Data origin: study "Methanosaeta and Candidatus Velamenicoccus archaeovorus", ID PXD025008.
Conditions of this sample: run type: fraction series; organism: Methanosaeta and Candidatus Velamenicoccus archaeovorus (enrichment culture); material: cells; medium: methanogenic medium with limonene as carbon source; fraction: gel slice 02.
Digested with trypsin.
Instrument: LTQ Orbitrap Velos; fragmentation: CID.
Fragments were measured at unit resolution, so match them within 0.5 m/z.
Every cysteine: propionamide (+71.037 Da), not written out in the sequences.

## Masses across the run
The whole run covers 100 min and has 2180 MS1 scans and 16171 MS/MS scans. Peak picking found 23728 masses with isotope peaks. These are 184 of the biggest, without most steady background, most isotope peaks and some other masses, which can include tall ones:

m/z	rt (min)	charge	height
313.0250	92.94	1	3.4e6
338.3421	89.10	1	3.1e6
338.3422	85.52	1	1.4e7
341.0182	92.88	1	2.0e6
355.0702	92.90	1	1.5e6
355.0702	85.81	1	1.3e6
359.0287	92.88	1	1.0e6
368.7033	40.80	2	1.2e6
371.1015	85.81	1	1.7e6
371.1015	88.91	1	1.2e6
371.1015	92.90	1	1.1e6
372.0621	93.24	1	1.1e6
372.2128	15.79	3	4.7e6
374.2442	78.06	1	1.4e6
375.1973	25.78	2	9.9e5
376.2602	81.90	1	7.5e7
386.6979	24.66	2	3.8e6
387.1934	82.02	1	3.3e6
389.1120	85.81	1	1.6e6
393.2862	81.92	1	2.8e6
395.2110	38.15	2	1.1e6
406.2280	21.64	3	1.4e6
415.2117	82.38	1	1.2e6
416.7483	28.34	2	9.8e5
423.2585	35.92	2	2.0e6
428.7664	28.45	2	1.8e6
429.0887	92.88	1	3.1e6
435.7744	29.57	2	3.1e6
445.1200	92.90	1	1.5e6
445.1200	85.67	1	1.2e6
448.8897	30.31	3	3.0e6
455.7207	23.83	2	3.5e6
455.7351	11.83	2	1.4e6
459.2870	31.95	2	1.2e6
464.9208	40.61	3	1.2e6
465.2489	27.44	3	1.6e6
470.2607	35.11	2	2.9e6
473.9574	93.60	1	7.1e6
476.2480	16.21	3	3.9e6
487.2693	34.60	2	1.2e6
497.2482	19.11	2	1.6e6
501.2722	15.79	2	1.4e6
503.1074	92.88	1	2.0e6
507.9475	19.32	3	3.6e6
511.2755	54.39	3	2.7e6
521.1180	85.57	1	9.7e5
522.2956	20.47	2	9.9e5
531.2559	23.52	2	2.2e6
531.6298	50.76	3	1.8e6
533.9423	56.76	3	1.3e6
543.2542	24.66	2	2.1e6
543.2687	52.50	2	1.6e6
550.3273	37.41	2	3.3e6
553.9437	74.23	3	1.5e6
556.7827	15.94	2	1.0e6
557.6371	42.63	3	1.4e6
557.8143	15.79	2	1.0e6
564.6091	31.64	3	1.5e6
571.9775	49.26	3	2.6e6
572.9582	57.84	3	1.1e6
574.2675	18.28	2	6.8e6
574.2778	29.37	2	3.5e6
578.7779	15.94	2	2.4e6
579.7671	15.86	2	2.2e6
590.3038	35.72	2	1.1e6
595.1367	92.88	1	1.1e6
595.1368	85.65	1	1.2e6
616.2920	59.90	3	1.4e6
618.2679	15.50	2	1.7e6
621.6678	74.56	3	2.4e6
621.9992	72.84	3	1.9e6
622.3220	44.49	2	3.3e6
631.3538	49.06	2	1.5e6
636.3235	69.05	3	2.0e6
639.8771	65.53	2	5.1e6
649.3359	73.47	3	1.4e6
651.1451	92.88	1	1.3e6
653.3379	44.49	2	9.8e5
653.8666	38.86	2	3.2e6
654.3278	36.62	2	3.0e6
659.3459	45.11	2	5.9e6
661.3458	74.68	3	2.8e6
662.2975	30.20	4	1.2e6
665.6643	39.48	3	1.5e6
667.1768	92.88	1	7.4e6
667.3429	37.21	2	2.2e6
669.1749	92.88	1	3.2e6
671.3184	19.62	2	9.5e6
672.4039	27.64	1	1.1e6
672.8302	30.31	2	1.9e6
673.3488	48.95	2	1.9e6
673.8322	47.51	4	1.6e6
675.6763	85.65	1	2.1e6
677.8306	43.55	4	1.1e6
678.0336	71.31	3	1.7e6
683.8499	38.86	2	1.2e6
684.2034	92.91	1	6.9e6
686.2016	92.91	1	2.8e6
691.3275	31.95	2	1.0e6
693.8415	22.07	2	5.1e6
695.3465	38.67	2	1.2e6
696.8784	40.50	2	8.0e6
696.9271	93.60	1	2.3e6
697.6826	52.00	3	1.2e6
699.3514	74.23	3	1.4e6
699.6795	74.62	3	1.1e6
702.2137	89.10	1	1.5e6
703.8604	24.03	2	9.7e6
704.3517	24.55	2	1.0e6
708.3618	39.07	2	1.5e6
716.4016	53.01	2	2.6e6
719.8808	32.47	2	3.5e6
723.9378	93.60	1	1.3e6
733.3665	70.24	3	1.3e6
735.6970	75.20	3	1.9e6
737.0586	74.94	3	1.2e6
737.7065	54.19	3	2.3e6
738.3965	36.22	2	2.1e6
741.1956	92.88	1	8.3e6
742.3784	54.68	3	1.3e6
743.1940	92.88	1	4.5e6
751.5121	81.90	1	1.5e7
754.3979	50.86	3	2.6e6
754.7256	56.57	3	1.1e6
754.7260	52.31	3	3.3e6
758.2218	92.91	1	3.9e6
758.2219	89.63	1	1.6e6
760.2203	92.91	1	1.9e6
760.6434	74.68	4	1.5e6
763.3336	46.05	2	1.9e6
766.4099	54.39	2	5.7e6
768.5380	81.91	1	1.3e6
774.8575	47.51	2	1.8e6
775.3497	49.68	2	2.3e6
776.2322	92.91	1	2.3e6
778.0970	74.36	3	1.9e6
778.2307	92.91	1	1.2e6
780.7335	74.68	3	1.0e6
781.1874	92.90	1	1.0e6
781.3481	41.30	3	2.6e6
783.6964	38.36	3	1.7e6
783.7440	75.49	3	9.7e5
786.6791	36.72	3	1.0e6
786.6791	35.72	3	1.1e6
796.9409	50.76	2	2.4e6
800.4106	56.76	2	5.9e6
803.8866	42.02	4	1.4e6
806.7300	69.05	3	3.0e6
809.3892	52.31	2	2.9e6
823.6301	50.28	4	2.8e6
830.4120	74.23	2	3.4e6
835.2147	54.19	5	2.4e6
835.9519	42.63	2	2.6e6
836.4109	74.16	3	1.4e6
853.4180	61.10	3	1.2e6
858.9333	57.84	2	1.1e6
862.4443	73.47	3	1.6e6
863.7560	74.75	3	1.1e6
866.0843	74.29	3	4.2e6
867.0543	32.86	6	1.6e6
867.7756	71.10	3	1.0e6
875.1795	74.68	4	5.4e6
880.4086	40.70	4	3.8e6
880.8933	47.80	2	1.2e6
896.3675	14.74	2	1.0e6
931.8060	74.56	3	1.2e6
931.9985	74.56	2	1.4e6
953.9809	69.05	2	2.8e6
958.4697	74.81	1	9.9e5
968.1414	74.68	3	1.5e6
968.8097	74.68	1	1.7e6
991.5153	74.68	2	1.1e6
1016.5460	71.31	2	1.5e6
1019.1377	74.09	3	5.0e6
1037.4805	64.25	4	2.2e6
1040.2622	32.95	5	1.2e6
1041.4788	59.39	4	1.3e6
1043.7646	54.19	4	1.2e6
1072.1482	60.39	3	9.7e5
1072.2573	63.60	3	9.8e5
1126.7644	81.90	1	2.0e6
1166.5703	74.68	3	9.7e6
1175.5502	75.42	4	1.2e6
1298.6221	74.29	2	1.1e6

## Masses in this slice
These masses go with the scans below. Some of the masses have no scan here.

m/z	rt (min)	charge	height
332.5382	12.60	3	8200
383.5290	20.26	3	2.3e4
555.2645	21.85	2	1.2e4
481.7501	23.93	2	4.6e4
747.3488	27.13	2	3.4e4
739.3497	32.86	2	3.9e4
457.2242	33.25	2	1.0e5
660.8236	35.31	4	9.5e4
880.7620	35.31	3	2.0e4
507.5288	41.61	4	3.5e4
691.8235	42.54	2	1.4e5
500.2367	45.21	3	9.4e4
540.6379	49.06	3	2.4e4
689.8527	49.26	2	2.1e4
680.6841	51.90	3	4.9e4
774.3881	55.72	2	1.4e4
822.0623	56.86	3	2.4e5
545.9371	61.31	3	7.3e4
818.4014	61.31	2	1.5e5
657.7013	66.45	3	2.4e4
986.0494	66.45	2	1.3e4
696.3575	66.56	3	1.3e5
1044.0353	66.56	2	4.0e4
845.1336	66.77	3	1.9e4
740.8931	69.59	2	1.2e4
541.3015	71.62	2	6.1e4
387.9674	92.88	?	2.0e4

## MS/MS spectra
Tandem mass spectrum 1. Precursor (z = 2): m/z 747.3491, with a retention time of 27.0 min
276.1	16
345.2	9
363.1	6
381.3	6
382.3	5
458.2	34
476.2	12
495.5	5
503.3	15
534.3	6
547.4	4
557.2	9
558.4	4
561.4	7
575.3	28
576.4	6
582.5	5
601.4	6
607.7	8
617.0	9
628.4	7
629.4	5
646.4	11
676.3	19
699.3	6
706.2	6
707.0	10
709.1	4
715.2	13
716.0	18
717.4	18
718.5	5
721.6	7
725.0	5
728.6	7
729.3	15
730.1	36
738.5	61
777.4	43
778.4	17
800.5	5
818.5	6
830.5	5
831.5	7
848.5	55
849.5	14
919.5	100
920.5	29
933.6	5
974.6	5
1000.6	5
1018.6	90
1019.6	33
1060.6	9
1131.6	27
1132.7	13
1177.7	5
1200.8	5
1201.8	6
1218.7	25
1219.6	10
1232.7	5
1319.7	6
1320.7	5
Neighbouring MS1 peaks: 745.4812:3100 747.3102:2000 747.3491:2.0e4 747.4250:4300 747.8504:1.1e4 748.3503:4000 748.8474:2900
Peak assignments:
mz,ion
561.4,y5
676.3,y6 +D
777.4,y7 +T
848.5,y8 +A
919.5,y9 +A
1018.6,y10 +V
1131.6,y11 +I
1218.7,y12 +S
276.1,b2 +M(+15.99)Q
363.1,b3 +S
476.2,b4 +I
575.3,b5 +V
646.4,b6 +A
717.4,b7 +A
818.5,b8 +T
933.6,b9 +D
1177.7,b11 +ED
1319.7,b13 +AA
830.5,y8-H2O
1000.6,y10-H2O
1200.8,y12-H2O
345.2,b3-H2O
458.2,b4-H2O
628.4,b6-H2O
699.3,b7-H2O
800.5,b8-H2O
547.4,a5
557.2,b5-H2O or y11-H2O²⁺
738.5,prec-H2O²⁺
576.4,b5 M+1
718.5,b7 M+1
778.4,y7 M+1
849.5,y8 M+1
920.5,y9 M+1
1019.6,y10 M+1
1132.7,y11 M+1
1219.6,y12 M+1
1320.7,b13 M+1
Potential peptides:
- M(+15.99)QSIVAATDEDAAR (99%)

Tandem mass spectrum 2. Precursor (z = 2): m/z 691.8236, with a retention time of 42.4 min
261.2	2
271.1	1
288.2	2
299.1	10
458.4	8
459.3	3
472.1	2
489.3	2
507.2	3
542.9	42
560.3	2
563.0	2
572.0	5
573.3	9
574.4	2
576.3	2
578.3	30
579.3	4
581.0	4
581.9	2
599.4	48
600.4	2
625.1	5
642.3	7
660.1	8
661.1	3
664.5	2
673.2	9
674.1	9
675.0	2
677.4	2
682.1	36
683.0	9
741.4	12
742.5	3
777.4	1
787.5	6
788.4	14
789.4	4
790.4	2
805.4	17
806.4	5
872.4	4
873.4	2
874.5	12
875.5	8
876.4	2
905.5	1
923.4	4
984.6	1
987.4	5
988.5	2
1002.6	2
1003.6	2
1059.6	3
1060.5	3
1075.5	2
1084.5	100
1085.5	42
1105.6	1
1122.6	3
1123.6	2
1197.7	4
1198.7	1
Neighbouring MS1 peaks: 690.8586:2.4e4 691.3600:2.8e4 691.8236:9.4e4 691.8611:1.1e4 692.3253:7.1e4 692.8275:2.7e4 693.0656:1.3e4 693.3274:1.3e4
Peak assignments:
mz,ion
261.2,y3 +GGK
578.3,y6 +PGY
741.4,y7 +Y
872.4,y8 +M
987.4,y9 +D
1084.5,y10 +P
542.9,y10²⁺
1197.7,y11 +L
599.4,y11²⁺
299.1,b3 +ANL
642.3,b6 +PDM
805.4,b7 +Y
1122.6,b10 +PGY
787.5,b7-H2O
788.4,b7-NH3
579.3,y6 M+1
742.5,y7 M+1
789.4,b7-NH3 M+1
806.4,b7 M+1
873.4,y8 M+1
988.5,y9 M+1
1085.5,y10 M+1
1123.6,b10 M+1
1198.7,y11 M+1
Potential peptides:
- ANLPDMYPGYGGK (99%)

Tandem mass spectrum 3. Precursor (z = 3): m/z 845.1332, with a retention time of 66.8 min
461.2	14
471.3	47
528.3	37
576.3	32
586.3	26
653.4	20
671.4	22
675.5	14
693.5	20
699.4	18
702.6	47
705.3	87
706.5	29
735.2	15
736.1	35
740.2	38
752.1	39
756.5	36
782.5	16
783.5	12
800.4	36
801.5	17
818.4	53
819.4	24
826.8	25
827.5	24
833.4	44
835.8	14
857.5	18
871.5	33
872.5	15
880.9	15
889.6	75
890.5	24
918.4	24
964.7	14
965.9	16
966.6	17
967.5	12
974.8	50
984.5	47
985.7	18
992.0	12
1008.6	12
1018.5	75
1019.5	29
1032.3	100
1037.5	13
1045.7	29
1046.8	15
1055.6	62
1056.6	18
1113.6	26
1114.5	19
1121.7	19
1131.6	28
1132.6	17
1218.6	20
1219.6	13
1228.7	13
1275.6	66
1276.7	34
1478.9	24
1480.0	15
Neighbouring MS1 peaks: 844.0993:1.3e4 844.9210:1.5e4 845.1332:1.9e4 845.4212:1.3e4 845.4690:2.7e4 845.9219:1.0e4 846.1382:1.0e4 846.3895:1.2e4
Peak assignments:
mz,ion
471.3,y4
586.3,y5 +D
699.4,y6 +L
756.5,y7 +G
857.5,y8 +T
1055.6,y10 +PT
653.4,b6
782.5,b7 +E
1008.6,b9 +LL
1121.7,b10 +I
675.5,b12²⁺ +LD
1478.9,b13 +E
740.2,b13²⁺
889.6,b16²⁺ +PTT
918.4,b17²⁺ +G
974.8,b18²⁺ +L
1032.3,b19²⁺ +D
1037.5,y10-H2O
528.3,y10²⁺ or a5
1056.6,y10 M+1
1480.0,b13 M+1
Potential peptides:
- SLLNKPELLILDEPTTGLDPQAR (99%)

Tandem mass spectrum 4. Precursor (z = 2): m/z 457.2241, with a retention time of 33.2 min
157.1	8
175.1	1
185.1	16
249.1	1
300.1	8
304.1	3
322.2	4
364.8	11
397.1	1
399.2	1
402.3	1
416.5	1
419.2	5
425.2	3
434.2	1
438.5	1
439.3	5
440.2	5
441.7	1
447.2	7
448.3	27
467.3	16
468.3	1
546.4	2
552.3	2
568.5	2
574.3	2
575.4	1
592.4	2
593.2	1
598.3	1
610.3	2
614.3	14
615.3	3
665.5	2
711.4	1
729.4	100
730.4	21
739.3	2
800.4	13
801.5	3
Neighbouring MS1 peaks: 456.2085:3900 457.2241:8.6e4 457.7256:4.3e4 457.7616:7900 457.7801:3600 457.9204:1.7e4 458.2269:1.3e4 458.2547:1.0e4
Peak assignments:
mz,ion
304.1,y2 +ER
467.3,y3 +Y
614.3,y4 +F
729.4,y5 +D
800.4,y6 +A
185.1,b2 +LA
300.1,b3 +D
447.2,b4 +F
610.3,b5 +Y
592.4,b5-H2O
419.2,a4
448.3,prec-H2O²⁺
468.3,y3 M+1
593.2,b5-H2O M+1
615.3,y4 M+1
730.4,y5 M+1
801.5,y6 M+1
Potential peptides:
- LADFYER (99%)

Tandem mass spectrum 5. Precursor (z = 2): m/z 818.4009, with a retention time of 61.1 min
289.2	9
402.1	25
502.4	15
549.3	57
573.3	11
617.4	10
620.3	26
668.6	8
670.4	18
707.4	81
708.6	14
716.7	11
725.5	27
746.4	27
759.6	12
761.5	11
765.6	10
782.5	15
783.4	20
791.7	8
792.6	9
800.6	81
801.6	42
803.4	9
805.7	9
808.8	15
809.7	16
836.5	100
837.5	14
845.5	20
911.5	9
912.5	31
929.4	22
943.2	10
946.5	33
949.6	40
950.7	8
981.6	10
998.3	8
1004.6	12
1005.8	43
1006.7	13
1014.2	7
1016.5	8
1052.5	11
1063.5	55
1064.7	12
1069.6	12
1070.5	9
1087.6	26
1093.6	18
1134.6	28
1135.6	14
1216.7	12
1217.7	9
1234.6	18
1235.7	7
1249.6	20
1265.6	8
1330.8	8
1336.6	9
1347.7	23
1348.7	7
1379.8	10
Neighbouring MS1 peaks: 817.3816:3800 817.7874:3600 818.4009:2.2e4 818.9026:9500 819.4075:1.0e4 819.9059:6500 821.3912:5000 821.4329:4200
Peak assignments:
mz,ion
289.2,y2 +NR
402.1,y3 +L
549.3,y4 +F
620.3,y5 +A
707.4,y6 +S
836.5,y7 +E
949.6,y8 +L
1063.5,y9 +N
1134.6,y10 +A
1249.6,y11 +D
1336.6,y12 +S
725.5,y13²⁺ +L
502.4,b5
573.3,b6 +A
800.6,b8 +NL
929.4,b9 +E
1016.5,b10 +S
1087.6,b11 +A
1234.6,b12 +F
1347.7,b13 +L
670.4,b7-NH3
783.4,b8-NH3
911.5,b9-H2O
1069.6,b11-H2O
1216.7,b12-H2O
1330.8,b13-NH3
708.6,y6 M+1
801.6,b8 M+1
837.5,y7 M+1
950.7,y8 M+1
1064.7,y9 M+1
1070.5,b11-H2O M+1
1135.6,y10 M+1
1217.7,b12-H2O M+1
1235.7,b12 M+1
1348.7,b13 M+1
Potential peptides:
- ADLSDANLESAFLNR (99%)

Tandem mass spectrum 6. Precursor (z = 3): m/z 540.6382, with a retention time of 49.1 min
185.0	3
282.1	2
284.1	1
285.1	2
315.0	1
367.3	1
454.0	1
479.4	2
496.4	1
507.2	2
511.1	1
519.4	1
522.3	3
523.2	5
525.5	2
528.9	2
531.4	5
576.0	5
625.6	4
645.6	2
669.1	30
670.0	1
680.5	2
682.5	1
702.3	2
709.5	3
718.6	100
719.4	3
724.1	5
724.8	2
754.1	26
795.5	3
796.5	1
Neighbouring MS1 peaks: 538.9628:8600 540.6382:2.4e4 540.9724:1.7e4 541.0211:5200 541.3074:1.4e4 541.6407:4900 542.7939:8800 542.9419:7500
Peak assignments:
mz,ion
525.5,y9²⁺
576.0,y10²⁺ +T
625.6,y11²⁺ +V
669.1,y12²⁺ +S
718.6,y13²⁺ +V
479.4,y13³⁺
754.1,y14²⁺ +A
185.0,b2 +IA
709.5,y13-H2O²⁺
Potential peptides:
- IAVSVTVNDADFLKK (99%)

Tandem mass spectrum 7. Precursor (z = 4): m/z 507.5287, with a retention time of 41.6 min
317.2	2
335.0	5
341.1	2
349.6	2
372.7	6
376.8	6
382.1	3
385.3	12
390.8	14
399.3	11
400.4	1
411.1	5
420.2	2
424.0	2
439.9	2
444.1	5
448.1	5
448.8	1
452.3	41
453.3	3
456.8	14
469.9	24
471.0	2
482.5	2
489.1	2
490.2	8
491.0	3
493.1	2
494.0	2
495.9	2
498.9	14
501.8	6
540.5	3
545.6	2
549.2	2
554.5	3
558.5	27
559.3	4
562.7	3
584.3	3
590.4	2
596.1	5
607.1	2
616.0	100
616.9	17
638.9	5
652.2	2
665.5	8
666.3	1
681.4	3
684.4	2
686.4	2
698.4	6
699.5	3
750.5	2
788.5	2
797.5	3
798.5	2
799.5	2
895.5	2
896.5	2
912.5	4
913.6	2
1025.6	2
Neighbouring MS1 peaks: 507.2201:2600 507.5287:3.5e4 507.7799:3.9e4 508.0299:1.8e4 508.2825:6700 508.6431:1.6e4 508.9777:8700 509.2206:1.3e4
Peak assignments:
mz,ion
501.8,y9²⁺
616.0,y11²⁺ +DI
665.5,y12²⁺ +V
584.3,b5
698.4,b6 +N
797.5,b7 +V
399.3,b7²⁺
456.8,b8²⁺ +D
895.5,b8-NH3
452.3,y8²⁺ or b4-NH3
558.5,y10²⁺ or y15³⁺
798.5,b7 M+1
896.5,b8-NH3 M+1
Potential peptides:
- IKLNDNVDIVGM(+15.99)RPEIGK (99%)

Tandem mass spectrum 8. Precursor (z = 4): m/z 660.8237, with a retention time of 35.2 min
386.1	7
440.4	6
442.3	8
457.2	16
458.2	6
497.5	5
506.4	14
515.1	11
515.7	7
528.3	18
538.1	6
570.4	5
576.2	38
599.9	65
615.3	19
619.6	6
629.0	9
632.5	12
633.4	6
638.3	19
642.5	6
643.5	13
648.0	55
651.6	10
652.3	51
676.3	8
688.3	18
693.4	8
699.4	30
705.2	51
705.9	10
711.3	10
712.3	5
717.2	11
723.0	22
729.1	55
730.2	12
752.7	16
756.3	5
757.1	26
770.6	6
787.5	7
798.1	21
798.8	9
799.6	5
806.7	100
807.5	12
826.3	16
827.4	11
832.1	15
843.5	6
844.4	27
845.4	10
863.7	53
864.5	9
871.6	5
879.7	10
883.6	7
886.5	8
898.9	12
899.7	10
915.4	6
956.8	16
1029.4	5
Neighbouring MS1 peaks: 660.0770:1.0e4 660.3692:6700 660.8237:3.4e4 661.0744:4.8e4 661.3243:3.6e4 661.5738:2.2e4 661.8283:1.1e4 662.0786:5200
Peak assignments:
mz,ion
386.1,y3 +HTE
457.2,y4 +A
528.3,y5 +A
615.3,y6 +S
844.4,y8 +DN
915.4,y9 +A
1029.4,y10 +N
879.7,y17²⁺
648.0,y19³⁺ +AI
699.4,b6
770.6,b7 +A
883.6,b8 +I
442.3,b8²⁺
757.1,b14²⁺
806.7,b15²⁺ +V
863.7,b16²⁺ +N
576.2,b16³⁺
898.9,b17²⁺ +A
956.8,b18²⁺ +D
638.3,b18³⁺
676.3,b19³⁺ +N
705.2,b20³⁺ +S
711.3,y7-H2O
845.4,y8 M+1
Potential peptides:
- INKEDVAISVKEEGVNADNSAAHTE (99%)

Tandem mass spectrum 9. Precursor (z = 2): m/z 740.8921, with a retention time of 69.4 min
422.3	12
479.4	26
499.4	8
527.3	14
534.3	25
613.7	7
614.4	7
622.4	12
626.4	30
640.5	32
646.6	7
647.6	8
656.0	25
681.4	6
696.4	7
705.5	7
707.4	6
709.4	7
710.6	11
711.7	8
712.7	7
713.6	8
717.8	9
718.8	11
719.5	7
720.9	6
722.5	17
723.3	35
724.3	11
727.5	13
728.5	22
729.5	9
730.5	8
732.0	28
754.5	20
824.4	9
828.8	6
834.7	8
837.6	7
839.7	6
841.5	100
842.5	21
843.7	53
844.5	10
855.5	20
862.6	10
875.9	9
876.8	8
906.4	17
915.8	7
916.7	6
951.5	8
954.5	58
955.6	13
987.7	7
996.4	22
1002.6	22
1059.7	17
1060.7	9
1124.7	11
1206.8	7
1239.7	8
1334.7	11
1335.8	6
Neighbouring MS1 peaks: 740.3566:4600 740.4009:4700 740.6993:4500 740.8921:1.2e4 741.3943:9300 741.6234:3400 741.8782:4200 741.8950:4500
Peak assignments:
mz,ion
422.3,y3 +FQK
479.4,y4 +G
626.4,y5 +F
754.5,y6 +Q
841.5,y7 +S
954.5,y8 +L
534.3,y9²⁺ +L
1124.7,y10 +G
1239.7,y11 +D
656.0,y12²⁺ +A
705.5,y13²⁺ +V
527.3,b6
640.5,b7 +L
727.5,b8 +S
855.5,b9 +Q
1002.6,b10 +F
1059.7,b11 +G
1206.8,b12 +F
1334.7,b13 +Q
696.4,y13-H2O²⁺
622.4,b7-H2O
709.4,b8-H2O
837.6,b9-H2O
499.4,a6
732.0,prec-H2O²⁺
842.5,y7 M+1
955.6,y8 M+1
1060.7,b11 M+1
1335.8,b13 M+1
Potential peptides:
- AVADGLLSQFGFQK (99%)

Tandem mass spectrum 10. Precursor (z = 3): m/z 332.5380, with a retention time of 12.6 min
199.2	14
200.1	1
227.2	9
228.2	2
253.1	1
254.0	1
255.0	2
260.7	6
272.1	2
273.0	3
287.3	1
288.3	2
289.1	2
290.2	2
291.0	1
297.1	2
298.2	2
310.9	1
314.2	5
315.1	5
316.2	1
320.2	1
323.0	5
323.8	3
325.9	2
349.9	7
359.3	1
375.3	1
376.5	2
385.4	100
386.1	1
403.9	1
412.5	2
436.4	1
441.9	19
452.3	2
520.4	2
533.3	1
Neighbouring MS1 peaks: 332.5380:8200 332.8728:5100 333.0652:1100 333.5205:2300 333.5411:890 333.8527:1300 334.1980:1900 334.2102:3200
Peak assignments:
mz,ion
349.9,y6²⁺
385.4,y7²⁺ +A
441.9,y8²⁺ +I
227.2,b2 +II
199.2,a2
Potential peptides:
- IIAPNKPSR (90%)

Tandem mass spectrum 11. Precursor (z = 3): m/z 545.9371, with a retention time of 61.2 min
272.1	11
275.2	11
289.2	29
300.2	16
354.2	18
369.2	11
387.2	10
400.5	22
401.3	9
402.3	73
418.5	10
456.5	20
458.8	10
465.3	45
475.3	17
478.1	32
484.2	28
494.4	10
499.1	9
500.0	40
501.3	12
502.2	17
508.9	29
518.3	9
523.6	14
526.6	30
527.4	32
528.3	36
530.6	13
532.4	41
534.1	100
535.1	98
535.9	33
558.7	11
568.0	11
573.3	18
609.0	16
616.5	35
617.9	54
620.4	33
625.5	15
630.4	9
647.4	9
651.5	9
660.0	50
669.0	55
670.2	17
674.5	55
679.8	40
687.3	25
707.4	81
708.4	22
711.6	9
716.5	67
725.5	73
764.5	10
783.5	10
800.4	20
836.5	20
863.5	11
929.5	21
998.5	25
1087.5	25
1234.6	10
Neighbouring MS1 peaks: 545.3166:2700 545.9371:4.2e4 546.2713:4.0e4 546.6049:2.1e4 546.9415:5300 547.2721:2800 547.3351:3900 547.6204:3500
The same neutral mass as scan 5, in a different charge state and at about the same time. Recurring here: scan 5's b11, b12, y2, y3, y5, y6, y7 and y13²⁺.
Peak assignments:
mz,ion
289.2,y2 +NR
402.3,y3 +L
275.2,y4²⁺ +F
620.4,y5 +A
707.4,y6 +S
836.5,y7 +E
475.3,y8²⁺ +L
532.4,y9²⁺ +N
568.0,y10²⁺ +A
625.5,y11²⁺ +D
669.0,y12²⁺ +S
725.5,y13²⁺ +L
300.2,b3 +ADL
387.2,b4 +S
502.2,b5 +D
573.3,b6 +A
687.3,b7 +N
800.4,b8 +L
929.5,b9 +E
465.3,b9²⁺
508.9,b10²⁺ +S
1087.5,b11 +A
1234.6,b12 +F
617.9,b12²⁺
674.5,b13²⁺ +L
369.2,b4-H2O
484.2,b5-H2O
456.5,b9-H2O²⁺
500.0,b10-H2O²⁺
609.0,b12-H2O²⁺
272.1,y2-NH3 or a3
708.4,y6 M+1
Potential peptides:
- ADLSDANLESAFLNR (99%)

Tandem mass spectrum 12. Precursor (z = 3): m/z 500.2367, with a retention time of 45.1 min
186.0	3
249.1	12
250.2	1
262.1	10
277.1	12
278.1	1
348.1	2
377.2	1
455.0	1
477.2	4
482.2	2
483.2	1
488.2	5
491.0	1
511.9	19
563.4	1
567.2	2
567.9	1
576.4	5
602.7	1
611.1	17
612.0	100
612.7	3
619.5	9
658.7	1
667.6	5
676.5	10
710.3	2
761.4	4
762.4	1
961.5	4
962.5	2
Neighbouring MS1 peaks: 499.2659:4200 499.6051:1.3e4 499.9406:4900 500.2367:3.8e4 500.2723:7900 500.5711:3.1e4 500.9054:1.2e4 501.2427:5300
Peak assignments:
mz,ion
262.1,y2 +SR
377.2,y3 +D
710.3,y5 +FW
511.9,y8²⁺ +PSK
576.4,y9²⁺ +E
612.0,y10²⁺ +A
676.5,y11²⁺ +E
277.1,b2 +FE
477.2,b4 +AE
619.5,b10²⁺
567.2,y9-H2O²⁺
249.1,a2
761.4,a7
Potential peptides:
- FEAEPSKFWDSR (99%)

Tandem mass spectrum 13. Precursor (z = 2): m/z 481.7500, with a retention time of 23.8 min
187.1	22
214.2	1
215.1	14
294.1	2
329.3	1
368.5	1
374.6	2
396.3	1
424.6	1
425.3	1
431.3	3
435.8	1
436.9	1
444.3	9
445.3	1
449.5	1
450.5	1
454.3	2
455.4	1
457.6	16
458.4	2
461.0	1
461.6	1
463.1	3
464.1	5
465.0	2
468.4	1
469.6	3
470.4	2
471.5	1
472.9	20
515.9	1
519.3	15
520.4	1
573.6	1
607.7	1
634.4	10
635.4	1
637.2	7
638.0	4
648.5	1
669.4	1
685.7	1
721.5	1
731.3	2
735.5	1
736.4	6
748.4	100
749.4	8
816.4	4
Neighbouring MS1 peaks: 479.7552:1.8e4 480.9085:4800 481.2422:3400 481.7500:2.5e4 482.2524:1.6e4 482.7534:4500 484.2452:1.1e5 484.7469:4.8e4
Peak assignments:
mz,ion
294.1,y2 +FK
519.3,y4 +PQ
634.4,y5 +D
748.4,y6 +N
431.3,y7²⁺ +L
215.1,b2 +TL
444.3,b4 +ND
816.4,b7 +PQF
187.1,a2
472.9,prec-H2O²⁺
445.3,b4 M+1
520.4,y4 M+1
635.4,y5 M+1
749.4,y6 M+1
Potential peptides:
- TLNDPQFK (99%)

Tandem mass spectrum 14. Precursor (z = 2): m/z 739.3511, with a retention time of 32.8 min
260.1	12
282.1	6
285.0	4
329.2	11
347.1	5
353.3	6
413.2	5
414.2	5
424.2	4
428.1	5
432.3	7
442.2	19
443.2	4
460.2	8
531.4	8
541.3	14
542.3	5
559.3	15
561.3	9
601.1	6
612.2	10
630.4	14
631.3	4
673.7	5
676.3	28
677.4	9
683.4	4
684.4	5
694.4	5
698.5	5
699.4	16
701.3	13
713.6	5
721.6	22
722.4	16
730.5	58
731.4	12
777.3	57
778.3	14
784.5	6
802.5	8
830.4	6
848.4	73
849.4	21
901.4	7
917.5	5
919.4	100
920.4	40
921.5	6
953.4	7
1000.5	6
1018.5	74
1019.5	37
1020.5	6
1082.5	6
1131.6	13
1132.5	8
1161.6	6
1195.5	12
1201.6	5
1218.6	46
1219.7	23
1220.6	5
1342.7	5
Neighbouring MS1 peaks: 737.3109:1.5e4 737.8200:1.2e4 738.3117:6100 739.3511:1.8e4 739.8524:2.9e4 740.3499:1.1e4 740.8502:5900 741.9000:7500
Against scan 1, this peptide measures about 16.00 Da lighter. The peaks in common include that scan's y5, y6, y7, y8, y9, y10, y11 and y12. Moved by the same mass: that scan's b2 to 260.1, b3 to 347.1, b4 to 460.2, b5 to 559.3, b6 to 630.4.
Peak assignments:
mz,ion
561.3,y5
676.3,y6 +D
777.3,y7 +T
848.4,y8 +A
919.4,y9 +A
1018.5,y10 +V
1131.6,y11 +I
1218.6,y12 +S
260.1,b2 +MQ
347.1,b3 +S
460.2,b4 +I
559.3,b5 +V
630.4,b6 +A
701.3,b7 +A
802.5,b8 +T
917.5,b9 +D
1161.6,b11 +ED
414.2,y4-H2O
830.4,y8-H2O
901.4,y9-H2O
1000.5,y10-H2O
1201.6,y12-NH3
329.2,b3-H2O
442.2,b4-H2O
541.3,b5-H2O
612.2,b6-H2O
683.4,b7-H2O
684.4,b7-NH3
784.5,b8-H2O
531.4,a5
730.5,prec-H2O²⁺
631.3,b6 M+1
677.4,y6 M+1
778.3,y7 M+1
849.4,y8 M+1
920.4,y9 M+1
1019.5,y10 M+1
1132.5,y11 M+1
1219.7,y12 M+1
Potential peptides:
- MQSIVAATDEDAAR (99%)

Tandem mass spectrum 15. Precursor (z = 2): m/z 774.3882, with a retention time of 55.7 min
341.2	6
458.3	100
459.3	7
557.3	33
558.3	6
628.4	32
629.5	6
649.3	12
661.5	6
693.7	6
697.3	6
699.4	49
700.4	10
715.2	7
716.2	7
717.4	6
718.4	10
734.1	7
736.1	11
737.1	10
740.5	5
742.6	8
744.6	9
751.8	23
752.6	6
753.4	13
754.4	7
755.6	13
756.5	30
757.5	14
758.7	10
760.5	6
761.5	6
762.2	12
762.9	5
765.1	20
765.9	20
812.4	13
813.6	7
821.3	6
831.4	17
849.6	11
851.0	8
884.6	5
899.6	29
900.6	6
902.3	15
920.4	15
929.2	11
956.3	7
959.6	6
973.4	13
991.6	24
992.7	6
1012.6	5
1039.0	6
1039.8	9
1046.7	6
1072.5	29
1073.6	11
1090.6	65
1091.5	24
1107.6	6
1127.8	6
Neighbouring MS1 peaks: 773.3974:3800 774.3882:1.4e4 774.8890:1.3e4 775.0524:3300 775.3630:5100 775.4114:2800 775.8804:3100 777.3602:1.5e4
Peak assignments:
mz,ion
458.3,y4
557.3,y5 +V
628.4,y6 +A
699.4,y7 +A
812.4,y8 +I
899.6,y9 +S
1012.6,y10 +I
649.3,b6
849.6,b8 +SI
920.4,b9 +A
991.6,b10 +A
1090.6,b11 +V
718.4,b7-H2O
831.4,b8-H2O
973.4,b10-H2O
1072.5,b11-H2O
459.3,y4 M+1
558.3,y5 M+1
629.5,y6 M+1
700.4,y7 M+1
900.6,y9 M+1
992.7,b10 M+1
1073.6,b11-H2O M+1
1091.5,b11 M+1
Potential peptides:
- SGFEDISIAAVPEGR (99%)

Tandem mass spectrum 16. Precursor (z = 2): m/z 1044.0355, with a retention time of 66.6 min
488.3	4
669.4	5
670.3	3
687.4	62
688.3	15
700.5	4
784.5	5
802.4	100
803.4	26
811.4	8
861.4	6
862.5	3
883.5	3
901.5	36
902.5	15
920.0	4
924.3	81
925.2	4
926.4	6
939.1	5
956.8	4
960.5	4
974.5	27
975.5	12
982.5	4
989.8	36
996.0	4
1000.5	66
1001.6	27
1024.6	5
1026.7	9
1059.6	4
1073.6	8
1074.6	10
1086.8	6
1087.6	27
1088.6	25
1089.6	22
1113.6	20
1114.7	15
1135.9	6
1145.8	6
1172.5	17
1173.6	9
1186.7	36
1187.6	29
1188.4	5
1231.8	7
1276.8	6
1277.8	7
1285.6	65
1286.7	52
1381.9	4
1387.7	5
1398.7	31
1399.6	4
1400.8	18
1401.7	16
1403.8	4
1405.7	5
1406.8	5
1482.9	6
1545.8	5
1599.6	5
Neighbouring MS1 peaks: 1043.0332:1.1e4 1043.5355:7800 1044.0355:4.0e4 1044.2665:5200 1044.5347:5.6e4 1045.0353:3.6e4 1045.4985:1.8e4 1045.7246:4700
Peak assignments:
mz,ion
687.4,y7
802.4,y8 +D
901.5,y9 +V
1000.5,y10 +V
1113.6,y11 +I
1276.8,y12 +Y
1405.7,y13 +E
811.4,b6
974.5,b7 +Y
1087.6,b8 +I
1186.7,b9 +V
1285.6,b10 +V
1400.8,b11 +D
669.4,y7-H2O
784.5,y8-H2O
883.5,y9-H2O
982.5,y10-H2O
1387.7,y13-H2O
1059.6,a8
688.3,y7 M+1
803.4,y8 M+1
902.5,y9 M+1
975.5,b7 M+1
1001.6,y10 M+1
1114.7,y11 M+1
1187.6,b9 M+1
1286.7,b10 M+1
1401.7,b11 M+1
Potential peptides:
- IIYYEEYIVVDPGDTGLK (90%)

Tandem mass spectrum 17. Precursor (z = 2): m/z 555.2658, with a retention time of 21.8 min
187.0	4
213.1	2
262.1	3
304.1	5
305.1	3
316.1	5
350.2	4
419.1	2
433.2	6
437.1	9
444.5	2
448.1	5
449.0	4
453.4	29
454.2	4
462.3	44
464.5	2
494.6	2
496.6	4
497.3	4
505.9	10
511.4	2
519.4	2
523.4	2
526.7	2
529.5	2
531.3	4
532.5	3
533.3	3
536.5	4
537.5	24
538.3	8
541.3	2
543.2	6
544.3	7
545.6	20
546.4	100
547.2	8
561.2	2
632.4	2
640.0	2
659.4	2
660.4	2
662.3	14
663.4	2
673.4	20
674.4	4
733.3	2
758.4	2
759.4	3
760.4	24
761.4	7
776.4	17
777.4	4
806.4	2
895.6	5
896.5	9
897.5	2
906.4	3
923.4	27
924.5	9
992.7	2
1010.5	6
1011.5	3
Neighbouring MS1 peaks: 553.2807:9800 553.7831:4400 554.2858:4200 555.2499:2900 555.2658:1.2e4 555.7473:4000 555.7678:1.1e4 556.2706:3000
Peak assignments:
mz,ion
304.1,y2 +ER
433.2,y3 +E
662.3,y5 +TQ
776.4,y6 +N
923.4,y7 +F
462.3,y7²⁺
1010.5,y8 +S
505.9,y8²⁺
187.0,b2 +VS
448.1,b4 +FN
806.4,b7 +TQE
543.2,y4-H2O
544.3,y4-NH3
758.4,y6-H2O
759.4,y6-NH3
906.4,y7-NH3
453.4,y7-H2O²⁺
316.1,b3-H2O
531.3,b5-H2O
546.4,prec-H2O²⁺
663.4,y5 M+1
777.4,y6 M+1
924.5,y7 M+1
1011.5,y8 M+1
Potential peptides:
- VSFNTQEER (99%)

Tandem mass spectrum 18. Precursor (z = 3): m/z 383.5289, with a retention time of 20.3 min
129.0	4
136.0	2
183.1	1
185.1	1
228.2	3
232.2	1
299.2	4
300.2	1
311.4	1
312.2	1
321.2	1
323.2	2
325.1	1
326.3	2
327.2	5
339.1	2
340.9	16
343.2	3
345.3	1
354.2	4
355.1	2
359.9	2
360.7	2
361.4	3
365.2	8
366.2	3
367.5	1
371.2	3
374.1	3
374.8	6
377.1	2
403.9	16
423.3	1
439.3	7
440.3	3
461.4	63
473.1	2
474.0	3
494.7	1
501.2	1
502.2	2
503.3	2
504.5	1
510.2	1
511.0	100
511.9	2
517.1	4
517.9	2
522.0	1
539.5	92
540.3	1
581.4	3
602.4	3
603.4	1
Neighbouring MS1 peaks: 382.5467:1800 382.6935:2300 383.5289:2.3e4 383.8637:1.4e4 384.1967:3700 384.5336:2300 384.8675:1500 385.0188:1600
Peak assignments:
mz,ion
361.4,y3 +EGR
403.9,y7²⁺
461.4,y8²⁺ +D
511.0,y9²⁺ +V
340.9,y9³⁺
539.5,y10²⁺ +G
129.0,b2 +AG
228.2,b3 +V
Potential peptides:
- AGVDVSMKEGR (99%)

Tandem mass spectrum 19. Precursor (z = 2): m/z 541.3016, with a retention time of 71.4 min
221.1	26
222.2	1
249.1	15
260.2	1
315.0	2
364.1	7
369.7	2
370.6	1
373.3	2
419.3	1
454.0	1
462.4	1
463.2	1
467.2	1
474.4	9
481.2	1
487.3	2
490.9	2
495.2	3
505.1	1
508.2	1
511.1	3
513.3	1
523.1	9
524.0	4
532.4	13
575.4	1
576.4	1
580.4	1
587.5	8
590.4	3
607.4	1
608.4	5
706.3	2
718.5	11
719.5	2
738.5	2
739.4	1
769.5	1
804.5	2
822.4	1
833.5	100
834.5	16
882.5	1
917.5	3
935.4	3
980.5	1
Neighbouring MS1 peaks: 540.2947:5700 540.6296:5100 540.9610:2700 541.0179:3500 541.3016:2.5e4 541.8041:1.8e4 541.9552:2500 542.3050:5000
Peak assignments:
mz,ion
373.3,y3 +LLK
474.4,y4 +T
587.5,y5 +L
718.5,y6 +M
833.5,y7 +D
490.9,y8²⁺ +F
249.1,b2 +TF
364.1,b3 +D
495.2,b4 +M
608.4,b5 +L
935.4,b8 +TLL
590.4,b5-H2O
917.5,b8-H2O
221.1,a2
532.4,prec-H2O²⁺
719.5,y6 M+1
834.5,y7 M+1
Potential peptides:
- TFDMLTLLK (99%)

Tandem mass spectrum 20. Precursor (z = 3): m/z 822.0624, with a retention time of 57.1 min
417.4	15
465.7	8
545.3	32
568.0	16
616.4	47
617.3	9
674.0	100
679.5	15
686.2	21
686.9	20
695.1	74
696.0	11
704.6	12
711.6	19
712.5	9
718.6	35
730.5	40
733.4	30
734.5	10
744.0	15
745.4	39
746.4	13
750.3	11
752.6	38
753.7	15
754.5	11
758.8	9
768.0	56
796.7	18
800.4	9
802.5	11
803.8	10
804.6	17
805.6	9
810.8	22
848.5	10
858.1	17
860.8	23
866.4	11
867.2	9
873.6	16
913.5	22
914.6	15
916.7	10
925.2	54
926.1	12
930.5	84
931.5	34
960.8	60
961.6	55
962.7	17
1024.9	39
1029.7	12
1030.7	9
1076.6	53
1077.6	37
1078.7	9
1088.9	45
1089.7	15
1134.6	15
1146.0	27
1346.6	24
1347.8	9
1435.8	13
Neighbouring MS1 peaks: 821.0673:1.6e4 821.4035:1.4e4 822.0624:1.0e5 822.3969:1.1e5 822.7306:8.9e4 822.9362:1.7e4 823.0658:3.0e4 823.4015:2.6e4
Peak assignments:
mz,ion
417.4,y3 +QNR
545.3,y4 +Q
616.4,y5 +A
745.4,y6 +E
873.6,y7 +Q
930.5,y8 +G
1029.7,y9 +V
695.1,y12²⁺ +PDF
752.6,y13²⁺ +D
866.4,y15²⁺ +DL
733.4,b6
848.5,b7 +D
1076.6,b9 +LD
1435.8,b12 +PDF
718.6,b12²⁺
768.0,b13²⁺ +V
796.7,b14²⁺ +G
860.8,b15²⁺ +Q
925.2,b16²⁺ +E
960.8,b17²⁺ +A
1024.9,b18²⁺ +Q
1088.9,b19²⁺ +Q
913.5,y8-NH3
617.3,y5 M+1
734.5,b6 M+1
746.4,y6 M+1
914.6,y8-NH3 M+1
931.5,y8 M+1
1030.7,y9 M+1
1077.6,b9 M+1
Potential peptides:
- NYDKVIDLDPDFVGQEAQQNR (99%)

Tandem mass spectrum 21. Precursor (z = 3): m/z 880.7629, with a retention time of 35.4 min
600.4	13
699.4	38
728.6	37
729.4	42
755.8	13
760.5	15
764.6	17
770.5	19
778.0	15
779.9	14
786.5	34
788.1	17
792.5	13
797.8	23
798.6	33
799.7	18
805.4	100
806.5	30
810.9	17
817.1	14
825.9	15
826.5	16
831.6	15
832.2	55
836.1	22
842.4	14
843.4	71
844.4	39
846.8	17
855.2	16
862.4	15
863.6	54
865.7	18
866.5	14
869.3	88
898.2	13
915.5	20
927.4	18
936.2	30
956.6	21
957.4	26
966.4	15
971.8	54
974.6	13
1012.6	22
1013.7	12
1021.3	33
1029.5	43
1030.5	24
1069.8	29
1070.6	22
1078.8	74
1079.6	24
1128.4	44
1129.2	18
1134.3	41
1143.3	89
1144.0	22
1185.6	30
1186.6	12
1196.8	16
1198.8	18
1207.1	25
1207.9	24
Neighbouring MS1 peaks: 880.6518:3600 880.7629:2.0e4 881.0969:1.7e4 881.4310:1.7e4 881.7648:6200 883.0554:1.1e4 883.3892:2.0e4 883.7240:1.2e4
The same neutral mass as scan 8, at another charge and at about the same time. Recurring here: scan 8's b6, b7, b16²⁺, b18²⁺, y9 and y10.
Peak assignments:
mz,ion
729.4,y7
915.5,y9 +AD
1029.5,y10 +N
1185.6,y12 +GV
786.5,y15²⁺ +KEE
836.1,y16²⁺ +V
936.2,y18²⁺ +IS
971.8,y19²⁺ +A
1021.3,y20²⁺ +V
1078.8,y21²⁺ +D
1143.3,y22²⁺ +E
1207.1,y23²⁺ +K
805.4,y23³⁺
843.4,y24³⁺ +N
600.4,b5
699.4,b6 +V
770.5,b7 +A
728.6,b13²⁺
863.6,b16²⁺ +GVN
956.6,b18²⁺ +AD
1196.8,b23²⁺
832.2,b24³⁺ +T
1069.8,b10 or y21-H2O²⁺
1128.4,b22²⁺ or y11
1030.5,y10 M+1
1186.6,y12 M+1
Potential peptides:
- INKEDVAISVKEEGVNADNSAAHTE (99%)

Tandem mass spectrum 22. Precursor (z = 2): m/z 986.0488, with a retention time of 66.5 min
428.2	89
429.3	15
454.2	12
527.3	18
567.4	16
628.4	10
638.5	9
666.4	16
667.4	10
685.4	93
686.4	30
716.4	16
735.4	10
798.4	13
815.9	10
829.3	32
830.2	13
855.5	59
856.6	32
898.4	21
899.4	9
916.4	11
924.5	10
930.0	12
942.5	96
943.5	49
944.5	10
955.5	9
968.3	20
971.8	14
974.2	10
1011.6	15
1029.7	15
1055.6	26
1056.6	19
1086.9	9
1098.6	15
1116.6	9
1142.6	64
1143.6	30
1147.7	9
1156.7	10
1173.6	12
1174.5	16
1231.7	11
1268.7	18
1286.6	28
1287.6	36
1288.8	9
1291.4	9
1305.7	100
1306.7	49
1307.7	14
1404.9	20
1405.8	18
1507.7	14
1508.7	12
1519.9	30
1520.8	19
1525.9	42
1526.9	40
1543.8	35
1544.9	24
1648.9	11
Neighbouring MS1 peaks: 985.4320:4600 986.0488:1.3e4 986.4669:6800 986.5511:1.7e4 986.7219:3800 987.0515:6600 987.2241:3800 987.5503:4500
Peak assignments:
mz,ion
428.2,y4
527.3,y5 +V
628.4,y6 +T
685.4,y7 +G
798.4,y8 +I
855.5,y9 +G
942.5,y10 +S
1055.6,y11 +I
1142.6,y12 +S
1305.7,y13 +Y
1404.9,y14 +V
1519.9,y15 +D
567.4,b5
666.4,b6 +V
829.3,b7 +Y
916.4,b8 +S
1029.7,b9 +I
1116.6,b10 +S
1173.6,b11 +G
1286.6,b12 +I
1543.8,b15 +GTV
924.5,y10-H2O
898.4,b8-H2O
1011.6,b9-H2O
1098.6,b10-H2O
1268.7,b12-H2O
1525.9,b15-H2O
638.5,a6
429.3,y4 M+1
686.4,y7 M+1
830.2,b7 M+1
856.6,y9 M+1
943.5,y10 M+1
1056.6,y11 M+1
1143.6,y12 M+1
1306.7,y13 M+1
1405.8,y14 M+1
1520.8,y15 M+1
1526.9,b15-H2O M+1
1544.9,b15 M+1
Potential peptides:
- LPIQDVYSISGIGTVPVGR (99%)

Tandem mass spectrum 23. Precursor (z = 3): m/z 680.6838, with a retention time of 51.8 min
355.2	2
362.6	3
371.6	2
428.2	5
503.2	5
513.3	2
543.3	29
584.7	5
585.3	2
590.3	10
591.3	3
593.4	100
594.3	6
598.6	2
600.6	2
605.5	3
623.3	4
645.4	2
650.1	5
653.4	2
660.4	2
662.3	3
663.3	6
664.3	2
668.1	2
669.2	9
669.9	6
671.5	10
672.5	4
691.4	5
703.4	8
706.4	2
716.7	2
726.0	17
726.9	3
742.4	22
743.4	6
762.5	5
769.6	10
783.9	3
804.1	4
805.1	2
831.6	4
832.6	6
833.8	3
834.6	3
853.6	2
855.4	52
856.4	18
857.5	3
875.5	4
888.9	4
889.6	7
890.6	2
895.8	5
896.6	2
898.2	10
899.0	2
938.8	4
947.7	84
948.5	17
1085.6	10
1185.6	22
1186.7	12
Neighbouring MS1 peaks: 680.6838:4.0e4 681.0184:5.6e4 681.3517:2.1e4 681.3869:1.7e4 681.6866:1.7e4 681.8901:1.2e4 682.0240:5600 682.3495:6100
Peak assignments:
mz,ion
503.2,y4
590.3,y5 +S
703.4,y6 +I
831.6,y7 +Q
1185.6,y10 +PEQ
593.4,y10²⁺
671.5,b6
742.4,b7 +A
855.4,b8 +I
428.2,b8²⁺
605.5,b11²⁺ +PEQ
669.2,b12²⁺ +Q
726.0,b13²⁺ +I
769.6,b14²⁺ +S
898.2,b16²⁺ +EQ
947.7,b17²⁺ +V
591.3,y5 M+1
672.5,b6 M+1
743.4,b7 M+1
856.4,b8 M+1
1186.7,y10 M+1
Potential peptides:
- HLGDFTAIPEQQISEQVK (99%)

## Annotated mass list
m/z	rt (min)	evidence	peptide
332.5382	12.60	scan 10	IIAPNKPSR
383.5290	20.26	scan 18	AGVDVSMKEGR
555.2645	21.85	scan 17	VSFNTQEER
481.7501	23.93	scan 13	TLNDPQFK
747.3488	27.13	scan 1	M(+15.99)QSIVAATDEDAAR
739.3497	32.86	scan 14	MQSIVAATDEDAAR
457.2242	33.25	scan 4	LADFYER
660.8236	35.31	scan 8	INKEDVAISVKEEGVNADNSAAHTE
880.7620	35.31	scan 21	INKEDVAISVKEEGVNADNSAAHTE
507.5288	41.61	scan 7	IKLNDNVDIVGM(+15.99)RPEIGK
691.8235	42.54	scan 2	ANLPDMYPGYGGK
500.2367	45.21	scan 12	FEAEPSKFWDSR
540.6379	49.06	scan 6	IAVSVTVNDADFLKK
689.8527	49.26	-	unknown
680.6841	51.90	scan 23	HLGDFTAIPEQQISEQVK
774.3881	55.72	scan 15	SGFEDISIAAVPEGR
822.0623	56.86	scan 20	NYDKVIDLDPDFVGQEAQQNR
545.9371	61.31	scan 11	ADLSDANLESAFLNR
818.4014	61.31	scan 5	ADLSDANLESAFLNR
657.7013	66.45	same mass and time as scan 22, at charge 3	LPIQDVYSISGIGTVPVGR
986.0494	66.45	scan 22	LPIQDVYSISGIGTVPVGR
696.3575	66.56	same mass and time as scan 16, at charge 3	IIYYEEYIVVDPGDTGLK
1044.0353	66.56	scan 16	IIYYEEYIVVDPGDTGLK
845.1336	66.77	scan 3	SLLNKPELLILDEPTTGLDPQAR
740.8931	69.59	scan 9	AVADGLLSQFGFQK
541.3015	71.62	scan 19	TFDMLTLLK
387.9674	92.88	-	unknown